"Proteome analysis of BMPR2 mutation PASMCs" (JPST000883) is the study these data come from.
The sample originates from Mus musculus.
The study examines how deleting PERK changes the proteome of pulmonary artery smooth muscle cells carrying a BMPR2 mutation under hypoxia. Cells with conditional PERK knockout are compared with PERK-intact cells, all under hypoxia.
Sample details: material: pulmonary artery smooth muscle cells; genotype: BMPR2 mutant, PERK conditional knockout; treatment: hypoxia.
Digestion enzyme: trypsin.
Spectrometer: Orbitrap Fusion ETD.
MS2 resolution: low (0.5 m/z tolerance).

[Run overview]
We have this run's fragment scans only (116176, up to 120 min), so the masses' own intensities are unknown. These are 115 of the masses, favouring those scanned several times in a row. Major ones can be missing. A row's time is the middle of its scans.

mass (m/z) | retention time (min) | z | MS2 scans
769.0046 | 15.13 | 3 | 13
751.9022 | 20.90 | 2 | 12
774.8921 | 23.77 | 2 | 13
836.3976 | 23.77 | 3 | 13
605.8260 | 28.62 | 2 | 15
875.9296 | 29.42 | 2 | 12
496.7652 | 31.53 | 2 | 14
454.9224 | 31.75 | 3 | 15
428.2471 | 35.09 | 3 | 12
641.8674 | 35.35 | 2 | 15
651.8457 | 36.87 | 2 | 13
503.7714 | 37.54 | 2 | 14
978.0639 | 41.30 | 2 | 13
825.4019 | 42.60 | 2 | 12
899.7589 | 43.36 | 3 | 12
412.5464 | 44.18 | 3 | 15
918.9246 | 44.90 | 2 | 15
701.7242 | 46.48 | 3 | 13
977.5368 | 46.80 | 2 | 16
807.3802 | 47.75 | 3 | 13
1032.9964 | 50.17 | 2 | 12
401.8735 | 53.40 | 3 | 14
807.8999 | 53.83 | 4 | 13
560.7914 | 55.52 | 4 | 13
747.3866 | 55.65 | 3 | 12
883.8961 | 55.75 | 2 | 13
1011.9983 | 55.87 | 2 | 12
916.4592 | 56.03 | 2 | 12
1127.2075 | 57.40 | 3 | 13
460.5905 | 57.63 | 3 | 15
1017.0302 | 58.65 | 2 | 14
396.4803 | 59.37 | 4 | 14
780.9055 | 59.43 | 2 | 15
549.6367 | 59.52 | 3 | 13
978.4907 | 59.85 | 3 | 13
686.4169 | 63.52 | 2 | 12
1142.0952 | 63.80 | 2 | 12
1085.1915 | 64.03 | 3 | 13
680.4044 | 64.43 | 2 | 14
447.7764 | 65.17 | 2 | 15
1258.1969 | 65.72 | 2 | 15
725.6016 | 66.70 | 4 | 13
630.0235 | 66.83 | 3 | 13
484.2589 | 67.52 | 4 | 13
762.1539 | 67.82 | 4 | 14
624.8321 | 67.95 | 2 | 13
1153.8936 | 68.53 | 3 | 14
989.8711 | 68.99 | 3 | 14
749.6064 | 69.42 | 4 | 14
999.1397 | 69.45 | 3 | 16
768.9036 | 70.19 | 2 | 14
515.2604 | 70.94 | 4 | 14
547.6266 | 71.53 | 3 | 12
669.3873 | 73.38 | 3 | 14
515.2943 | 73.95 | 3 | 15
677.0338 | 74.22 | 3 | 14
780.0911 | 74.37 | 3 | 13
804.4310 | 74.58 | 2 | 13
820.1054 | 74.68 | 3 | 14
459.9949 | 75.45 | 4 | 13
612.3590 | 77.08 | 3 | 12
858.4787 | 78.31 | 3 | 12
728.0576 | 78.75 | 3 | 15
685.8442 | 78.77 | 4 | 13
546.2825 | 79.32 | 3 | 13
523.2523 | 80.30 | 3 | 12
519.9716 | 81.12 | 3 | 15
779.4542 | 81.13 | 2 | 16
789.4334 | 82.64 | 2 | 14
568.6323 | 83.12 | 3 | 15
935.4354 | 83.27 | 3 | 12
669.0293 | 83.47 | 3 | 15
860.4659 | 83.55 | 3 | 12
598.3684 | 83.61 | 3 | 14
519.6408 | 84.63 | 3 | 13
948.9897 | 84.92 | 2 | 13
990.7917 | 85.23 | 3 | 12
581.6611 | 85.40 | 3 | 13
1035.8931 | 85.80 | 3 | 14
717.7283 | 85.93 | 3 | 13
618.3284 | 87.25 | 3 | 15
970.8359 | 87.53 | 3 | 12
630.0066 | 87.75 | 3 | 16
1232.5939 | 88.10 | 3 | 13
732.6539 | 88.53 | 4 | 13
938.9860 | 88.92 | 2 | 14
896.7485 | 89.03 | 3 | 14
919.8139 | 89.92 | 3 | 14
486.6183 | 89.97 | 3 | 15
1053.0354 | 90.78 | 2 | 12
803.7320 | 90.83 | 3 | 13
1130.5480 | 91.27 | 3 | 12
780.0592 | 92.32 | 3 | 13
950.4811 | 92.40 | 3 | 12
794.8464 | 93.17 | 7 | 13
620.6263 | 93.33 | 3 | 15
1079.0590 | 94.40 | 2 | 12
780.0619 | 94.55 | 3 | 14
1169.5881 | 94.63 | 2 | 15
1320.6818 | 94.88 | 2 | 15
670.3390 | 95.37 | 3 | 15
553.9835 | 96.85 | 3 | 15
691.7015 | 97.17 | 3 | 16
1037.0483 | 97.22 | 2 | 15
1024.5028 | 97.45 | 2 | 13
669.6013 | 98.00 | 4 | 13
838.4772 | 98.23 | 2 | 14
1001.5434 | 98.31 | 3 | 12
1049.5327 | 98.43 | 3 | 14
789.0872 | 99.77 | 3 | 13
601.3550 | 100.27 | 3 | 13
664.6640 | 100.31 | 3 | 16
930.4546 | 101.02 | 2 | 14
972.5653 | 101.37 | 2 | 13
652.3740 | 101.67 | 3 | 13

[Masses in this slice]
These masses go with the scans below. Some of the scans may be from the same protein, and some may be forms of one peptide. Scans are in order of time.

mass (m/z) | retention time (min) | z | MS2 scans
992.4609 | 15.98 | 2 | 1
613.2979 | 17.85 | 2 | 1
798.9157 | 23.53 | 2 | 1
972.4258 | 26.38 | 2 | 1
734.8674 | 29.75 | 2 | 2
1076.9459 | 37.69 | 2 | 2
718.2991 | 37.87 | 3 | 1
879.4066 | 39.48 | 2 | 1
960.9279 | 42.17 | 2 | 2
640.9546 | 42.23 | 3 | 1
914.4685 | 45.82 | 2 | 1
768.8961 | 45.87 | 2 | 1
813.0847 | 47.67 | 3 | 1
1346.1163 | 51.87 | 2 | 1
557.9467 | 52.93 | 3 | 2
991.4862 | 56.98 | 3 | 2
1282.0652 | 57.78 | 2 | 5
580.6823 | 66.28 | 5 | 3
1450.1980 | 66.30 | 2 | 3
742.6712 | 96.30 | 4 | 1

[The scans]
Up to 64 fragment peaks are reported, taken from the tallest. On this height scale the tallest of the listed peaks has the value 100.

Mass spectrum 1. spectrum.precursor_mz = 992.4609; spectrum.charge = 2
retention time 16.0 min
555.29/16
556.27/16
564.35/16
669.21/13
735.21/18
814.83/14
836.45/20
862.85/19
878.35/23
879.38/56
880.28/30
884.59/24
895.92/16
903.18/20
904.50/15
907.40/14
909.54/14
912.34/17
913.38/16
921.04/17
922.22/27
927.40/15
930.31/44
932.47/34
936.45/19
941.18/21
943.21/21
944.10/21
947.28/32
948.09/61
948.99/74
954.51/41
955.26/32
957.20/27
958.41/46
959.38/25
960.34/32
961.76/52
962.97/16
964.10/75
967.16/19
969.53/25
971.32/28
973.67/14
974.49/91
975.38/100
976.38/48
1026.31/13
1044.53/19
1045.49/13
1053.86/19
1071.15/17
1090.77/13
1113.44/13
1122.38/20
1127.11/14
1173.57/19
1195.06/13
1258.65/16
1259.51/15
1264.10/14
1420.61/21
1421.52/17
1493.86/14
Fragment matches:
- y_8, 1113.44
- y_11, 1420.61
- y_14++, 879.38
- b_5, 564.35
- b_11, 1258.65
- b_11 13C, 1259.51
- y_11 13C, 1421.52
Proposed peptide: IIHEAGYSEEEC(cam)KQYK
Certainty: speculative
Source protein: Guanine nucleotide-binding protein G(i) subunit alpha-1 (Gnai1, B2RSH2), if the peptide is right

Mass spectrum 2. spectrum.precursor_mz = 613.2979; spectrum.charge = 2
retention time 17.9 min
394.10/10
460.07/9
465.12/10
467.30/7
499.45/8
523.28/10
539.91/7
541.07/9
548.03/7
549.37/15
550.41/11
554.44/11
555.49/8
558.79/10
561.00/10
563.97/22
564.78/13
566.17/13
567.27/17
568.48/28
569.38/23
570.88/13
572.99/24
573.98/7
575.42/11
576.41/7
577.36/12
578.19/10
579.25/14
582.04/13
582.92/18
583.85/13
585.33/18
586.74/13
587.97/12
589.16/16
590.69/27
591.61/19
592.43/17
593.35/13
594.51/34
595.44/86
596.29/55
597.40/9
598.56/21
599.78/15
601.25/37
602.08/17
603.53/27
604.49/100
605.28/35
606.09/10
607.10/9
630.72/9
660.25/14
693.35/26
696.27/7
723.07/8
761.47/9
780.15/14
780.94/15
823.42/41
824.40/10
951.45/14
Fragment matches:
- y_5, 589.16
- y_6, 660.25
- y_7, 823.42
- y_8, 951.45
- b_4, 566.17
- y_8-H2O++, 467.30
- b_4-H2O, 548.03
- prec-H2O++, 604.49
- y_7 13C, 824.40
Proposed peptide: C(cam)NKYAEELAK
Certainty: firm
Source protein: Tax1-binding protein 1 homolog (Tax1bp1, Q3UKC1)

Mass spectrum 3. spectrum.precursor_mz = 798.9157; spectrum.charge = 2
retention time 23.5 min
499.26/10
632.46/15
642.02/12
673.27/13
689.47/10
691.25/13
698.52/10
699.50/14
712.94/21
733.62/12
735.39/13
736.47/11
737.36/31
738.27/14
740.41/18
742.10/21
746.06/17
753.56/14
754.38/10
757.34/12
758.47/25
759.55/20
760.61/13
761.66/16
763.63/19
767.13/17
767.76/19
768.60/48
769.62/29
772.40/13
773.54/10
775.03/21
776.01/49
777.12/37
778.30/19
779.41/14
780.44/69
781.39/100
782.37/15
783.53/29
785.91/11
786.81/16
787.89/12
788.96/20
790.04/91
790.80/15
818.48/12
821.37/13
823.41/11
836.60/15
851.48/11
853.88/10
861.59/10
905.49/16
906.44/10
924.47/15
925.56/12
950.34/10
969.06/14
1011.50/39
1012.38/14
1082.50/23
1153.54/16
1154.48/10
Fragment matches:
- y_7, 823.41
- y_8, 924.47
- y_9, 1011.50
- y_10, 1082.50
- y_11, 1153.54
- b_7, 673.27
- b_8-NH3, 757.34
- prec-H2O++, 790.04
- y_9 13C, 1012.38
- y_11 13C, 1154.48
Proposed peptide: LSDQAASTNSVFTKK
Certainty: firm
Source protein: Tax1-binding protein 1 homolog (Tax1bp1, Q3UKC1)

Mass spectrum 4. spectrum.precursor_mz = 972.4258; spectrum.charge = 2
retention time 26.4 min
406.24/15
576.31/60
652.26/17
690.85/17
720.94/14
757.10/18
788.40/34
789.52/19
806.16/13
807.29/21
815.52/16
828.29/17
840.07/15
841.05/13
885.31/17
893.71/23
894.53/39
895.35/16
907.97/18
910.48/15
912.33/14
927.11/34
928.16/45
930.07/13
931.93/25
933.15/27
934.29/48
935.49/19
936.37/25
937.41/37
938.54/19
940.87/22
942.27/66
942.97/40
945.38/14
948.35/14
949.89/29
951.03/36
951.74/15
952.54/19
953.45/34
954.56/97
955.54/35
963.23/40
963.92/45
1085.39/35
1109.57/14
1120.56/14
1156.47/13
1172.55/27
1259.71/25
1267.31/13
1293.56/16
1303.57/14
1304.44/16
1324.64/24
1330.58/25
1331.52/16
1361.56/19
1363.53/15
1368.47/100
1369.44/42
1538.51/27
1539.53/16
Fragment matches:
- y_3, 406.24
- y_5, 576.31
- y_8, 948.35
- y_11, 1324.64
- b_7, 840.07
- b_11, 1368.47
- b_13, 1538.51
- prec-H2O++, 963.23
- b_11 13C, 1369.44
- b_13 13C, 1539.53
Proposed peptide: C(cam)VC(cam)AEGYRQEDGIC(cam)VK
Certainty: good
Source protein: Protein disulfide isomerase Creld1 (Creld1, Q91XD7)

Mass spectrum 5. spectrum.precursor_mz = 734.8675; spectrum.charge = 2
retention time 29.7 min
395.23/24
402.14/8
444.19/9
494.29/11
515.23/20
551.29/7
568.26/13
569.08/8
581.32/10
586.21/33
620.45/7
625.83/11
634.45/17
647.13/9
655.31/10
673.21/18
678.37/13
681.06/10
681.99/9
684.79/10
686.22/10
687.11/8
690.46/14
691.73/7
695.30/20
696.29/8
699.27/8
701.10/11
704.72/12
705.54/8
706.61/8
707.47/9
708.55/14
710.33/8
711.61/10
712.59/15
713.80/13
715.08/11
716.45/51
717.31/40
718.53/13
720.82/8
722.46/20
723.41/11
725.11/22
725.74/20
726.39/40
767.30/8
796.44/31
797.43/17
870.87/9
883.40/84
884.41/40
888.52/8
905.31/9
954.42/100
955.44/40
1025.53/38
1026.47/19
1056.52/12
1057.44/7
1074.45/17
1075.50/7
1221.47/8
Compared with scan 3, the neutral mass is about 128.10 Da lighter. Recurring here: that scan's b_7. Shifted by that mass: scan 3's y_7 to 695.30 (y_6 here), y_8 to 796.44 (y_7 here), y_9 to 883.40 (y_8 here), y_10 to 954.42 (y_9 here), y_11 to 1025.53 (y_10 here).
Fragment matches:
- y_3, 395.23
- y_4, 494.29
- y_5, 581.32
- y_6, 695.30
- y_7, 796.44
- y_8, 883.40
- y_9, 954.42
- y_10, 1025.53
- b_4, 444.19
- b_5, 515.23
- b_6, 586.21
- b_7, 673.21
- b_11, 1074.45
- b_12, 1221.47
- b_6-H2O, 568.26
- b_7-H2O, 655.31
- b_11-H2O, 1056.52
- y_13++ or y_6-NH3, 678.37
- prec-H2O++, 725.74
- y_6 13C, 696.29
- y_7 13C, 797.43
- y_8 13C, 884.41
- y_9 13C, 955.44
- y_10 13C, 1026.47
- b_11 13C, 1075.50
Proposed peptide: LSDQAASTNSVFTK
Certainty: firm
Source protein: Tax1-binding protein 1 homolog (Tax1bp1, Q3UKC1)

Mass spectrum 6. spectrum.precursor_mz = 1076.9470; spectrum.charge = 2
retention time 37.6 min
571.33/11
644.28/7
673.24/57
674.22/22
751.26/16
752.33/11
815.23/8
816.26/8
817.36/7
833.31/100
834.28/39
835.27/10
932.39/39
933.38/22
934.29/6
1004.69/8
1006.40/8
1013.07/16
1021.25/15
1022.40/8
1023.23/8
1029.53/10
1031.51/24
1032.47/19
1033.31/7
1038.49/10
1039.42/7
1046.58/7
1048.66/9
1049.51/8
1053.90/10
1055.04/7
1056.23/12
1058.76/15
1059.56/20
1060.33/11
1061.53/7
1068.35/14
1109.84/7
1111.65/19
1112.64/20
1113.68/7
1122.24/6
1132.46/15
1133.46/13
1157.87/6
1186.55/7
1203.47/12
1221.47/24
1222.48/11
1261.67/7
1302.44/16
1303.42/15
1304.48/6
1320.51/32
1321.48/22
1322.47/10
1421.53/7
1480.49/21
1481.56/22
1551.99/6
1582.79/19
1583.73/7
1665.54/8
Fragment matches:
- y_6, 673.24
- y_7, 833.31
- y_8, 932.39
- y_9, 1031.51
- y_10, 1132.46
- y_11, 1261.67
- y_12, 1421.53
- y_14, 1665.54
- b_8, 1021.25
- b_9, 1122.24
- b_10, 1221.47
- b_11, 1320.51
- b_12, 1480.49
- y_7-H2O, 815.23
- b_10-H2O, 1203.47
- b_11-H2O, 1302.44
- y_6 13C, 674.22
- y_7 13C, 834.28
- y_8 13C, 933.38
- b_8 13C, 1022.40
- y_9 13C, 1032.47
- y_10 13C, 1133.46
- b_10 13C, 1222.48
- b_11-H2O 13C, 1303.42
- b_11 13C, 1321.48
- b_12 13C, 1481.56
Proposed peptide: C(cam)LDVDEC(cam)ETVVC(cam)PGENEK
Certainty: good
Source protein: Protein disulfide isomerase Creld1 (Creld1, Q91XD7)

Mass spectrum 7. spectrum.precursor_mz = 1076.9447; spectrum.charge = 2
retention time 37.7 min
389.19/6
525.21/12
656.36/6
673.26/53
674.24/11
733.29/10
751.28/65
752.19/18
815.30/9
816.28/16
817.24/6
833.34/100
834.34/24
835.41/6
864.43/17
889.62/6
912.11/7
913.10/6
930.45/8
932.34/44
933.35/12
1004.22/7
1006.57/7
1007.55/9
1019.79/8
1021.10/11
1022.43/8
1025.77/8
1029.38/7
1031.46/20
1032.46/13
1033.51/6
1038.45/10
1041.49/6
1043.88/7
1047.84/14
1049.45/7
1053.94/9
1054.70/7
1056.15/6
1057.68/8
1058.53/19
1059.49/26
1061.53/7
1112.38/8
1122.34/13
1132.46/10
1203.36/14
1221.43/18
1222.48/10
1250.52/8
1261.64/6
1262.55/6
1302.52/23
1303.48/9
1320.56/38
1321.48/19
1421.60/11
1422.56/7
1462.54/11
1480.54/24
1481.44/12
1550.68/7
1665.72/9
Same precursor as scan 6 and at about the same time. The peaks in common include that scan's y_6, y_7, y_8, y_9, y_10, y_11, y_12 and y_14.
Fragment matches:
- y_6, 673.26
- y_7, 833.34
- y_8, 932.34
- y_9, 1031.46
- y_10, 1132.46
- y_11, 1261.64
- y_12, 1421.60
- y_13, 1550.68
- y_14, 1665.72
- b_3, 389.19
- b_9, 1122.34
- b_10, 1221.43
- b_11, 1320.56
- b_12, 1480.54
- y_6-NH3, 656.36
- y_7-H2O, 815.30
- y_7-NH3, 816.28
- b_10-H2O, 1203.36
- b_11-H2O, 1302.52
- b_12-H2O, 1462.54
- y_6 13C, 674.24
- y_7-NH3 13C, 817.24
- y_7 13C, 834.34
- y_8 13C, 933.35
- y_9 13C, 1032.46
- b_10 13C, 1222.48
- y_11 13C, 1262.55
- b_11-H2O 13C, 1303.48
- b_11 13C, 1321.48
- y_12 13C, 1422.56
- b_12 13C, 1481.44
Proposed peptide: C(cam)LDVDEC(cam)ETVVC(cam)PGENEK
Certainty: firm
Source protein: Protein disulfide isomerase Creld1 (Creld1, Q91XD7)

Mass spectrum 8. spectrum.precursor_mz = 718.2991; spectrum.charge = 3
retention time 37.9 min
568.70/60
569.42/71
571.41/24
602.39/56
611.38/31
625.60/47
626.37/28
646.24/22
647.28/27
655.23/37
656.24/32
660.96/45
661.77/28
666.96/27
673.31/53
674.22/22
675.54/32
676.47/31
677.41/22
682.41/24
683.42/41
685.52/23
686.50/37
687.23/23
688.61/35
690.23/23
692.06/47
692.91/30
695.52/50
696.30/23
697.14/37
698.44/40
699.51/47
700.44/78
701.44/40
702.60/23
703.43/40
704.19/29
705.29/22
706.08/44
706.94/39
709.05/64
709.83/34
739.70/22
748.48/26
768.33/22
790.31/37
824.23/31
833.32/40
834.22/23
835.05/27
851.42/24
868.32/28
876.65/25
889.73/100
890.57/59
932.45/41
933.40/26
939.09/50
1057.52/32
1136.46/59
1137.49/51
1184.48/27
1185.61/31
Same neutral mass as scan 7, at another charge and at about the same time. The peaks in common include that scan's y_6, y_7 and y_8.
Fragment matches:
- y_6, 673.31
- y_7, 833.32
- y_8, 932.45
- b_10++, 611.38
- b_11++, 660.96
- y_6 13C, 674.22
- y_7 13C, 834.22
- y_8 13C, 933.40
Proposed peptide: C(cam)LDVDEC(cam)ETVVC(cam)PGENEK
Certainty: tentative
Source protein: Protein disulfide isomerase Creld1 (Creld1, Q91XD7), if the peptide is right

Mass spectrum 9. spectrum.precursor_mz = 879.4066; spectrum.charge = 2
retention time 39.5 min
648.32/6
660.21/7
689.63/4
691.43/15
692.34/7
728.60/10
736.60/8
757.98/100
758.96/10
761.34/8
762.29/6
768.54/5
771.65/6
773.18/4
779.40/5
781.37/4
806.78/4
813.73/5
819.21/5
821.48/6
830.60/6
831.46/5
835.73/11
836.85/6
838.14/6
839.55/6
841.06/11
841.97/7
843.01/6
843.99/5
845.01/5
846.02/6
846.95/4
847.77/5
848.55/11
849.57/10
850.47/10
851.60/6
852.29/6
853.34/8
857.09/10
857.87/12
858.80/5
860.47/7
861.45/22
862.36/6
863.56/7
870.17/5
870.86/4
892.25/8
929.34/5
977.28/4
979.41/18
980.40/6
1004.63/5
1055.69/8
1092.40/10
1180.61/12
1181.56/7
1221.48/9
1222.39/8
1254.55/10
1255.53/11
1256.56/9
Fragment matches:
- y_6, 761.34
- y_7, 892.25
- y_8, 979.41
- y_9, 1092.40
- y_10, 1221.48
- y_13++, 757.98
- b_7, 779.40
- b_11, 1255.53
- b_6-H2O, 648.32
- y_10 13C, 1222.39
- b_11 13C, 1256.56
Proposed peptide: ENPPVELSMEEQEAR
Certainty: firm
Source protein: Cytokine receptor common subunit beta (Csf2rb, P26955)

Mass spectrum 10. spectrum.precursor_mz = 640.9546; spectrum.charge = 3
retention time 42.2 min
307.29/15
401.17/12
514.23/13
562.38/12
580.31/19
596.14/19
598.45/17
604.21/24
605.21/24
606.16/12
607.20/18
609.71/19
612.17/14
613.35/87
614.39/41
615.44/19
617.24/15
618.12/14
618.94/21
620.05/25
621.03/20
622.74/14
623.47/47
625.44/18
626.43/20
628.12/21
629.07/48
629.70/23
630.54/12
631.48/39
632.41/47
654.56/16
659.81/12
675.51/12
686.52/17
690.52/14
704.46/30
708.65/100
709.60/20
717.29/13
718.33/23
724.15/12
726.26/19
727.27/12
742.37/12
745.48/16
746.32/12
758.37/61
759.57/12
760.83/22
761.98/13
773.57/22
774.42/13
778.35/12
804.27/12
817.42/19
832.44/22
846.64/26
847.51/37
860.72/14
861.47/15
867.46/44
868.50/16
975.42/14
Fragment matches:
- y_5, 604.21
- y_6, 717.29
- y_7, 832.44
- y_12++, 704.46
- y_13++, 760.83
- b_4, 401.17
- b_5, 514.23
- b_13++, 724.15
Proposed peptide: SLAELGDC(cam)NEDLEQAEK
Certainty: good
Source protein: Spondin-1 (Spon1, Q8VCC9)

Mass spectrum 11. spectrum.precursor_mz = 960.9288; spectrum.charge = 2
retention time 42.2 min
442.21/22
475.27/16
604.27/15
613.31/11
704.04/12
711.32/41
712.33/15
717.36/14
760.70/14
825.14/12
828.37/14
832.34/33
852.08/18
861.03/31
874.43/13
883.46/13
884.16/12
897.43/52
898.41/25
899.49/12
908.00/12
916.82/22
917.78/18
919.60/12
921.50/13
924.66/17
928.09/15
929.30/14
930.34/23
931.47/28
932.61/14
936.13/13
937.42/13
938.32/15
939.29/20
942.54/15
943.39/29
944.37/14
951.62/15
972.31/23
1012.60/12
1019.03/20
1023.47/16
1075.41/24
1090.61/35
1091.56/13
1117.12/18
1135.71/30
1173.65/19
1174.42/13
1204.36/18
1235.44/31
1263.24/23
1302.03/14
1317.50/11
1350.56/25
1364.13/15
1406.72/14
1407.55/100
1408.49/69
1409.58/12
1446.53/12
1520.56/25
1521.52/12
The same neutral mass as scan 10, in a different charge state and at about the same time. The peaks in common include scan 10's y_5, y_6 and y_7.
Fragment matches:
- y_4, 475.27
- y_5, 604.27
- y_6, 717.36
- y_7, 832.34
- y_9, 1075.41
- y_10, 1235.44
- y_11, 1350.56
- y_12, 1407.55
- y_13, 1520.56
- y_15++, 861.03
- b_11, 1204.36
- b_12, 1317.50
- b_13, 1446.53
- b_8-H2O, 828.37
- y_8-H2O or b_9-NH3, 943.39
- y_12 13C, 1408.49
- y_13 13C, 1521.52
Proposed peptide: SLAELGDC(cam)NEDLEQAEK
Certainty: firm
Source protein: Spondin-1 (Spon1, Q8VCC9)

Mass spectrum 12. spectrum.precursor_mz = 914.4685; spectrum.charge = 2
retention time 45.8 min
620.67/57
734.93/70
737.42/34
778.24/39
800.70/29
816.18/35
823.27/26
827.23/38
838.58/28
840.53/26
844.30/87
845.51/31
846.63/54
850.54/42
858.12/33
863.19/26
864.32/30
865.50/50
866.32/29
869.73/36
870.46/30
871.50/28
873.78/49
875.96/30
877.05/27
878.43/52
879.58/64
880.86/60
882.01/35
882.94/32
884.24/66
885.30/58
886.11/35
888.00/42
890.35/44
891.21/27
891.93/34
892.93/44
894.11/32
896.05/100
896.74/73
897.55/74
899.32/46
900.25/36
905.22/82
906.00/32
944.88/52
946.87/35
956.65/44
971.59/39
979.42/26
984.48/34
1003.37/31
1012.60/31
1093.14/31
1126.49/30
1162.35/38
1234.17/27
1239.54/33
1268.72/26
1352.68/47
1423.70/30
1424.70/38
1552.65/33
Fragment matches:
- y_9, 984.48
- b_8, 844.30
- b_10, 1012.60
- b_11, 1126.49
- b_12, 1239.54
- b_13, 1352.68
- b_14, 1423.70
- b_15, 1552.65
- y_8-NH3, 870.46
- prec-H2O++, 905.22
Proposed peptide: RAAGEVMEPANLLAEEK
Certainty: firm
Source protein: V-type proton ATPase subunit D (Atp6v1d, P57746)

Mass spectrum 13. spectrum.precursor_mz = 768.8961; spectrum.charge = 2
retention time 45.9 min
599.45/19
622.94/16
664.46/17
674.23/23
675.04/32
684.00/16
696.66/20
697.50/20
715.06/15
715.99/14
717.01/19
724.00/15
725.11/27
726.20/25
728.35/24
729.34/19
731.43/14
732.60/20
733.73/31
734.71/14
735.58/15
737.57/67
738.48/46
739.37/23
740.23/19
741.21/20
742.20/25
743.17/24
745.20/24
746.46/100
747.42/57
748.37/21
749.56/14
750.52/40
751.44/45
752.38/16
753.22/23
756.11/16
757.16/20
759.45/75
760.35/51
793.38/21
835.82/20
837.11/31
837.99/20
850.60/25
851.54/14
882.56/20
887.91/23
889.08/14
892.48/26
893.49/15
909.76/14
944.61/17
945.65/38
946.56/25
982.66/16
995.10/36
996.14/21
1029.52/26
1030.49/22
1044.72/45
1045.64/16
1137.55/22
Fragment matches:
- y_6, 664.46
- y_7, 793.38
- y_8, 892.48
- y_10, 1137.55
- y_8 13C, 893.49
Proposed peptide: GKDVNMVEFAVATR
Certainty: good
Source protein: Matrix remodeling-associated protein 8 (Mxra8, Q9DBV4)

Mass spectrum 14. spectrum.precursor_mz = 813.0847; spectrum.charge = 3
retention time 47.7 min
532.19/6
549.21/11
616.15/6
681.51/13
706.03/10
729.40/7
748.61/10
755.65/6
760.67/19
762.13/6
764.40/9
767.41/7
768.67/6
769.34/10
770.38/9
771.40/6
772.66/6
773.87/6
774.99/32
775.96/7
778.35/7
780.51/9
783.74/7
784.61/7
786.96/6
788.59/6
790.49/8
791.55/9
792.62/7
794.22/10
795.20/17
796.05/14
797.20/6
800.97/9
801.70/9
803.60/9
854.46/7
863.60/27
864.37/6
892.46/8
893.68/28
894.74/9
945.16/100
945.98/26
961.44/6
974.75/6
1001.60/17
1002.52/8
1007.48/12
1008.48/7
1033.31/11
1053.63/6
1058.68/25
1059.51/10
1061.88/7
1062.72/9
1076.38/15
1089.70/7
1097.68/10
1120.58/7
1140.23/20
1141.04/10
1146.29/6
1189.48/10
Fragment matches:
- y_6, 729.40
- y_7, 892.46
- y_8, 1007.48
- y_9, 1120.58
- y_11++, 681.51
- y_13++, 803.60
- y_18++, 1097.68
- y_19+++, 774.99
- b_8, 961.44
- b_9, 1076.38
- b_10, 1189.48
- b_17++, 1033.31
- b_19++, 1146.29
- b_13-H2O++ or b_19+++, 764.40
- y_8 13C, 1008.48
Proposed peptide: DQAPYRTEDIQLDYKNNILK
Certainty: firm
Source protein: Matrix remodeling-associated protein 8 (Mxra8, Q9DBV4)

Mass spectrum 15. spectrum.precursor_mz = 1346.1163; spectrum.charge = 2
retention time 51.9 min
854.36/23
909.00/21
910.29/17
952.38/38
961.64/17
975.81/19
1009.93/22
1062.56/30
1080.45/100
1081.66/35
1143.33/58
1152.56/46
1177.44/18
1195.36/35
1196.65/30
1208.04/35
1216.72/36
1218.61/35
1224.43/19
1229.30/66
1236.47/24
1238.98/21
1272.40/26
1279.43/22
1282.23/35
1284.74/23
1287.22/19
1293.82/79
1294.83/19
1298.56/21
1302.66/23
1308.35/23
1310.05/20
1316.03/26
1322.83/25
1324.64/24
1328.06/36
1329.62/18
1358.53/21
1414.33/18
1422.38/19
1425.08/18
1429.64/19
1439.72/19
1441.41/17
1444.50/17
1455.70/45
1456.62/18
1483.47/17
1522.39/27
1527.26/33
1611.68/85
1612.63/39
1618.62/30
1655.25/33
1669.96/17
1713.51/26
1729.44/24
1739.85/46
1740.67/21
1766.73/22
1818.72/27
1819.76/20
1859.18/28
Fragment matches:
- y_9, 952.38
- y_10, 1080.45
- y_11, 1195.36
- y_13, 1455.70
- y_14, 1618.62
- y_16, 1818.72
- y_21++, 1152.56
- y_23++, 1216.72
- y_24++, 1282.23
- b_12, 1236.47
- b_15, 1611.68
- b_16, 1739.85
- b_23++, 1229.30
- b_24++, 1293.82
- y_11-H2O, 1177.44
- y_12-H2O, 1324.64
- y_13 13C, 1456.62
- b_15 13C, 1612.63
- b_16 13C, 1740.67
- y_16 13C, 1819.76
Proposed peptide: KMGAPEAGMAEYLFDKHTLGHGDES
Certainty: firm
Source protein: Ferritin heavy chain (Fth1, P09528)

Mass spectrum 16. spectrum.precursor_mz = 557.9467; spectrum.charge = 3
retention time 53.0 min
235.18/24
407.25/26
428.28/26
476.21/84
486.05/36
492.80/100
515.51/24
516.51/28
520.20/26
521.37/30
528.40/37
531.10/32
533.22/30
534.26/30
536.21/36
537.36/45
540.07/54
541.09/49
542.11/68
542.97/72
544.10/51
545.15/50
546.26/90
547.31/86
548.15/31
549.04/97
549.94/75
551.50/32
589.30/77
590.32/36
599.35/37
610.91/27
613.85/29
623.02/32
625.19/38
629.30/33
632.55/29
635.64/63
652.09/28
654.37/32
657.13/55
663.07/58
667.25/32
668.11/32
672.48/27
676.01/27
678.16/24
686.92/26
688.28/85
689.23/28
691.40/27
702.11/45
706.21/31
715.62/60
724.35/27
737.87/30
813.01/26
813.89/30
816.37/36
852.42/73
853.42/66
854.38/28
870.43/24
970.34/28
Fragment matches:
- y_4, 476.21
- y_5, 589.30
- y_7, 816.37
- y_9++, 492.80
- y_11++, 623.02
- y_12++, 672.48
- b_5, 428.28
- b_7, 688.28
- b_10, 970.34
- b_10++, 486.05
- b_11++, 542.11
- y_8-NH3, 870.43
- y_11-H2O++, 613.85
- y_5 13C, 590.32
- b_7 13C, 689.23
Proposed peptide: AAGEVMEPANLLAEEK
Certainty: good
Source protein: V-type proton ATPase subunit D (Atp6v1d, P57746)

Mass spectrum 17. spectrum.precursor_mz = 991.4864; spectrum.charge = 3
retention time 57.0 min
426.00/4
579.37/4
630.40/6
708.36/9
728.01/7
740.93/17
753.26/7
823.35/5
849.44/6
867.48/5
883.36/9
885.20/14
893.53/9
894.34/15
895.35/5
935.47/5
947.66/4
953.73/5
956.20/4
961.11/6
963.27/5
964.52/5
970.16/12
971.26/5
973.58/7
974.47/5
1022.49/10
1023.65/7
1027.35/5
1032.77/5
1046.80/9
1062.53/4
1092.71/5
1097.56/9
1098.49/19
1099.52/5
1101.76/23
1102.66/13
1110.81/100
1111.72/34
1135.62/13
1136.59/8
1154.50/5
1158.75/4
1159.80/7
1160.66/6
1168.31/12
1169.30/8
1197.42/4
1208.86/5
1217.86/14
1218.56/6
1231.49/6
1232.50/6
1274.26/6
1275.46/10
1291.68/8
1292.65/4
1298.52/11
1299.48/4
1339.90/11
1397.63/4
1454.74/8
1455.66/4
Fragment matches:
- y_5, 630.40
- y_16++, 883.36
- y_18++, 970.16
- y_21++, 1110.81
- y_21+++, 740.93
- y_22++, 1168.31
- y_23++, 1217.86
- y_24++, 1274.26
- y_25++, 1339.90
- b_6, 753.26
- y_21-H2O++, 1101.76
- b_14-H2O++ or y_20+++, 708.36
- y_25+++ or a_8, 893.53
Proposed peptide: YMMIVDPAISSAGPAGSYRPYDEGLRR
Certainty: good
Source protein: Lysosomal alpha-glucosidase (Gaa, P70699)

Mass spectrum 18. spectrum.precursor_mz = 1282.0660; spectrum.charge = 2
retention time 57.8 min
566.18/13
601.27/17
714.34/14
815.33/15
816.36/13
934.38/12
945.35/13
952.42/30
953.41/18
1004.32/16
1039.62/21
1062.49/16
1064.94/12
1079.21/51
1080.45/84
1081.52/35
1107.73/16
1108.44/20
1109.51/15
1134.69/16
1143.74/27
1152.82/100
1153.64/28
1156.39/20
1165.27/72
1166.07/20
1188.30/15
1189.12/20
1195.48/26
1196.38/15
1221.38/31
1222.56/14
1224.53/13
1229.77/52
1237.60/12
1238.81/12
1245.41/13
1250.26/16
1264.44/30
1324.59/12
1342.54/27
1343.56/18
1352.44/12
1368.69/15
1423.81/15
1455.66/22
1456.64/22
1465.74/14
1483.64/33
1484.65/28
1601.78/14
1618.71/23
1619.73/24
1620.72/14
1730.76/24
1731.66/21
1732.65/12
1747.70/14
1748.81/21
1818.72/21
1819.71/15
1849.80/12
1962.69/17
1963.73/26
Compared with scan 15, this peptide measures about 128.10 Da lighter. The peaks in common include that scan's y_9, y_10, y_11, y_13, y_14, y_16 and y_21++. Moved by the same mass, divided by the ion's charge: scan 15's b_12 to 1108.44 (b_11 here), b_15 to 1483.64 (b_14 here), b_23++ to 1165.27 (b_22++ here), b_24++ to 1229.77 (b_23++ here).
Fragment matches:
- y_6, 601.27
- y_7, 714.34
- y_8, 815.33
- y_9, 952.42
- y_10, 1080.45
- y_11, 1195.48
- y_12, 1342.54
- y_13, 1455.66
- y_14, 1618.71
- y_15, 1747.70
- y_16, 1818.72
- y_19++, 1039.62
- y_21++, 1152.82
- b_10, 945.35
- b_11, 1108.44
- b_12, 1221.38
- b_13, 1368.69
- b_14, 1483.64
- b_16, 1748.81
- b_17, 1849.80
- b_20++, 1079.21
- b_22++, 1165.27
- b_23++, 1229.77
- y_9-H2O, 934.38
- y_10-H2O, 1062.49
- y_12-H2O, 1324.59
- b_16-H2O or y_15-NH3, 1730.76
- y_9 13C, 953.41
- y_10 13C, 1081.52
- b_11 13C, 1109.51
- y_11 13C, 1196.38
- b_12 13C, 1222.56
- y_12 13C, 1343.56
- y_13 13C, 1456.64
- b_14 13C, 1484.65
- y_14 13C, 1619.73
- y_16 13C, 1819.71
Proposed peptide: MGAPEAGMAEYLFDKHTLGHGDES
Certainty: firm
Source protein: Ferritin heavy chain (Fth1, P09528)

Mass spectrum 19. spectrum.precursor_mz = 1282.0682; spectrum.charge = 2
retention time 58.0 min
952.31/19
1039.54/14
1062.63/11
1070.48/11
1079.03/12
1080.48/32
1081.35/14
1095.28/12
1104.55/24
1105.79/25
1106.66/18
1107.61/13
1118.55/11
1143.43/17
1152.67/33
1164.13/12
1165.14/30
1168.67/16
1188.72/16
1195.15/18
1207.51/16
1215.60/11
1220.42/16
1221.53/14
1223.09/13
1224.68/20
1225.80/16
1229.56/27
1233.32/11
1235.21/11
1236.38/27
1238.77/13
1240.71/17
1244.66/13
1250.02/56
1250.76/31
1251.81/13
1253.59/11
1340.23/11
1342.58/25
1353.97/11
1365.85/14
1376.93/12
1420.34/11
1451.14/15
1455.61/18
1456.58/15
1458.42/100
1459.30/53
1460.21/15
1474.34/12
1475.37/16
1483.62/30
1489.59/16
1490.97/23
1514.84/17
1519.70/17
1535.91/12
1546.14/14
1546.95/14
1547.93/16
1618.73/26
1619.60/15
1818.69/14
The same precursor as scan 18 and at about the same time. The peaks in common include scan 18's b_14, y_9, y_10, y_12, y_14, y_16, y_19++ and y_21++.
Fragment matches:
- y_9, 952.31
- y_10, 1080.48
- y_12, 1342.58
- y_14, 1618.73
- y_16, 1818.69
- y_19++, 1039.54
- y_21++, 1152.67
- b_14, 1483.62
- y_13 or a_14, 1455.61
- y_10 13C, 1081.35
- y_14 13C, 1619.60
Proposed peptide: MGAPEAGMAEYLFDKHTLGHGDES
Certainty: firm
Source protein: Ferritin heavy chain (Fth1, P09528)

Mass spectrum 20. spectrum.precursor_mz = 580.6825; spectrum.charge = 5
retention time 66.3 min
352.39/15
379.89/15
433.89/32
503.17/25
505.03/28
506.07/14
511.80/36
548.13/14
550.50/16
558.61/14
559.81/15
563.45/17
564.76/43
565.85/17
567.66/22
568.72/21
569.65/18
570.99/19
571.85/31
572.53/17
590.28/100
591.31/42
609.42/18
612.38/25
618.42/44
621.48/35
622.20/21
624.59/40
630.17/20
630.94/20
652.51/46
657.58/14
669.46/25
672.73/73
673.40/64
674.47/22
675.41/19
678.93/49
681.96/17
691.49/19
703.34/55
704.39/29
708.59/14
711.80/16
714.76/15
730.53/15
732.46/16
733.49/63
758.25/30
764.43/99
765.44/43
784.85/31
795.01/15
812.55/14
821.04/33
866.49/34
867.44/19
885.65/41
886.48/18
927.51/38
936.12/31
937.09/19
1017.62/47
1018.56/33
Fragment matches:
- y_4, 503.17
- y_5, 590.28
- y_6, 703.34
- y_6++, 352.39
- y_7, 866.49
- y_7++, 433.89
- b_7, 758.25
- b_7++, 379.89
- b_13++, 764.43
- b_14++, 821.04
- b_16++, 936.12
- b_17++, 1017.62
- b_17+++, 678.93
- b_15++ or b_22+++, 885.65
- y_5 13C, 591.31
- y_6 13C, 704.39
- y_7 13C, 867.44
Proposed peptide: LATDKNDPHLC(cam)DFIETYYLSEQVK
Certainty: good
Source protein: Ferritin heavy chain (Fth1, P09528)

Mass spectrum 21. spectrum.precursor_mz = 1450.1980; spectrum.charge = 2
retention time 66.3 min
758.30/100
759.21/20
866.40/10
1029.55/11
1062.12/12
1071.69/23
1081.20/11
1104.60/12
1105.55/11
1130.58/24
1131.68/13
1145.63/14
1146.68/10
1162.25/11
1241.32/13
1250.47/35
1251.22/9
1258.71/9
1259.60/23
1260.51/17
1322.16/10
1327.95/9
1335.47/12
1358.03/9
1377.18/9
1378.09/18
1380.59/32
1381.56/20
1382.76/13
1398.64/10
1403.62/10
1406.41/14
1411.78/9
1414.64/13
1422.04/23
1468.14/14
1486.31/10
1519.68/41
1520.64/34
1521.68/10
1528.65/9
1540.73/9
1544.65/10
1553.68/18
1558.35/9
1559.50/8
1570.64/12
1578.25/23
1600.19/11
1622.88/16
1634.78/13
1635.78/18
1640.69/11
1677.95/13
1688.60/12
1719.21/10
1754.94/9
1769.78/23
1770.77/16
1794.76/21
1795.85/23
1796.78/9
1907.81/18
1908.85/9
Fragment matches:
- y_7, 866.40
- y_8, 1029.55
- y_9, 1130.58
- y_10, 1259.60
- y_12, 1519.68
- y_13, 1634.78
- y_14, 1794.76
- y_15, 1907.81
- y_17++, 1071.69
- y_20++, 1250.47
- b_7, 758.30
- b_10, 1105.55
- b_12, 1380.59
- b_14, 1640.69
- b_15, 1769.78
- b_7 13C, 759.21
- y_9 13C, 1131.68
- y_10 13C, 1260.51
- b_12 13C, 1381.56
- y_12 13C, 1520.64
- b_15 13C, 1770.77
- y_14 13C, 1795.85
- y_15 13C, 1908.85
Proposed peptide: LATDKNDPHLC(cam)DFIETYYLSEQVK
Certainty: firm
Source protein: Ferritin heavy chain (Fth1, P09528)

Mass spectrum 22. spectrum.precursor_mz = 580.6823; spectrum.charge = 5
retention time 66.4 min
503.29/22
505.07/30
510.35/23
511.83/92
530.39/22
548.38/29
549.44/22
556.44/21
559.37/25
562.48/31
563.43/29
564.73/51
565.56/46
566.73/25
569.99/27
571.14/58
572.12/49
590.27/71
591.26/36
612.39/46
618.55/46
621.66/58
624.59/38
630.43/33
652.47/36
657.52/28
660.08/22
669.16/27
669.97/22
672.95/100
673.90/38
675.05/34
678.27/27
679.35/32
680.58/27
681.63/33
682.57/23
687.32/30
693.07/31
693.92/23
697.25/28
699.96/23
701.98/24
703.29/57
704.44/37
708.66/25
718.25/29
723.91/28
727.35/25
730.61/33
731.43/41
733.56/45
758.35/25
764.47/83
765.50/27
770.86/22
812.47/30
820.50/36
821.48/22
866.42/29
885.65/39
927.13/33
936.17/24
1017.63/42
The same precursor as scan 20 and at about the same time. Recurring here: scan 20's b_7, b_13++, b_16++, b_17++, y_4, y_5, y_6 and y_7.
Fragment matches:
- y_4, 503.29
- y_5, 590.27
- y_6, 703.29
- y_7, 866.42
- b_7, 758.35
- b_13++, 764.47
- b_16++, 936.17
- b_17++, 1017.63
- b_15++ or b_22+++, 885.65
- y_5 13C, 591.26
Proposed peptide: LATDKNDPHLC(cam)DFIETYYLSEQVK
Certainty: good
Source protein: Ferritin heavy chain (Fth1, P09528)

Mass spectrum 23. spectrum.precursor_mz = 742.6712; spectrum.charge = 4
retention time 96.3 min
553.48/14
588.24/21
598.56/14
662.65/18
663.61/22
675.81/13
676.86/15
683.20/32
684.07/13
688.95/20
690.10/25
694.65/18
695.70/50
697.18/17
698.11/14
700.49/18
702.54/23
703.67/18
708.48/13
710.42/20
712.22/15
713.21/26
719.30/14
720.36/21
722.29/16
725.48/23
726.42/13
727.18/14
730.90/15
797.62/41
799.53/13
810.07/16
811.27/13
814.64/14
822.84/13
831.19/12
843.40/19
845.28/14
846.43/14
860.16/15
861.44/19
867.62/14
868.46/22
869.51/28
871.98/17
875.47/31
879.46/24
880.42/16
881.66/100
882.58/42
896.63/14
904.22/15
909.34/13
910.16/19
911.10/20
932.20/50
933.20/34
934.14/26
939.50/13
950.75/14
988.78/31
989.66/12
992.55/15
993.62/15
Fragment matches:
- y_6, 712.22
- y_16++, 881.66
- y_17++, 932.20
- y_18++, 988.78
- b_8, 879.46
- b_9, 992.55
- b_8 13C, 880.42
Proposed peptide: QLLWGPALLITPVLEPGKTEVTGYFPK
Certainty: firm
Source protein: Lysosomal alpha-glucosidase (Gaa, P70699)

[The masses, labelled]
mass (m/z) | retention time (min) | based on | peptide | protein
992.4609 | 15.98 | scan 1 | IIHEAGYSEEEC(cam)KQYK (only a guess) | Gnai1, if the peptide is right
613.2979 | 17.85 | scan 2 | C(cam)NKYAEELAK | Tax1bp1
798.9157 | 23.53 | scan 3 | LSDQAASTNSVFTKK | Tax1bp1
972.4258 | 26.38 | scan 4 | C(cam)VC(cam)AEGYRQEDGIC(cam)VK | Creld1
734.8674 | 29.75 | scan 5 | LSDQAASTNSVFTK | Tax1bp1
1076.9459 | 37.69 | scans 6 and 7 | C(cam)LDVDEC(cam)ETVVC(cam)PGENEK | Creld1
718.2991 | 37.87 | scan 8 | C(cam)LDVDEC(cam)ETVVC(cam)PGENEK (uncertain) | Creld1, if the peptide is right
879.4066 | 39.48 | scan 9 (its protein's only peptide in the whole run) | ENPPVELSMEEQEAR | Csf2rb (rests on one peptide)
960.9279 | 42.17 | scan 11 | SLAELGDC(cam)NEDLEQAEK | Spon1
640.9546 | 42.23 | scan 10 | SLAELGDC(cam)NEDLEQAEK | Spon1
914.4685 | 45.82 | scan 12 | RAAGEVMEPANLLAEEK | Atp6v1d
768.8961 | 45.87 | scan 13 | GKDVNMVEFAVATR | Mxra8
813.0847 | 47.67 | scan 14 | DQAPYRTEDIQLDYKNNILK | Mxra8
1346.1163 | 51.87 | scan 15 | KMGAPEAGMAEYLFDKHTLGHGDES | Fth1
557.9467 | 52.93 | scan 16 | AAGEVMEPANLLAEEK | Atp6v1d
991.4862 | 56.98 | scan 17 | YMMIVDPAISSAGPAGSYRPYDEGLRR | Gaa
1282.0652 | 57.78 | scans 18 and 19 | MGAPEAGMAEYLFDKHTLGHGDES | Fth1
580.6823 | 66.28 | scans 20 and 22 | LATDKNDPHLC(cam)DFIETYYLSEQVK | Fth1
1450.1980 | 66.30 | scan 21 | LATDKNDPHLC(cam)DFIETYYLSEQVK | Fth1
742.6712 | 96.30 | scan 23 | QLLWGPALLITPVLEPGKTEVTGYFPK | Gaa

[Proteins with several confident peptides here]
- Scans 2, 3 and 5: 3 peptides of Tax1-binding protein 1 homolog (Tax1bp1, Q3UKC1). These scans cover residues 466-480 and 554-563 of its 814 residues.
- Scans 4, 6 and 7: 2 peptides of Protein disulfide isomerase Creld1 (Creld1, Q91XD7). These scans cover residues 303-320 and 330-345 of its 420 residues. Scan 8 may belong here too.
- Scans 12 and 16: 2 peptides of V-type proton ATPase subunit D (Atp6v1d, P57746). These scans cover residues 224-240 of its 247 residues.
- Scans 13 and 14: 2 peptides of Matrix remodeling-associated protein 8 (Mxra8, Q9DBV4). These scans cover residues 382-415 of its 442 residues.
- Scans 15, 18, 19, 20, 21 and 22: 3 peptides of Ferritin heavy chain (Fth1, P09528). These scans cover residues 121-144 and 158-182 of its 182 residues.
- Scans 17 and 23: 2 peptides of Lysosomal alpha-glucosidase (Gaa, P70699). These scans cover residues 438-464 and 743-769 of its 953 residues.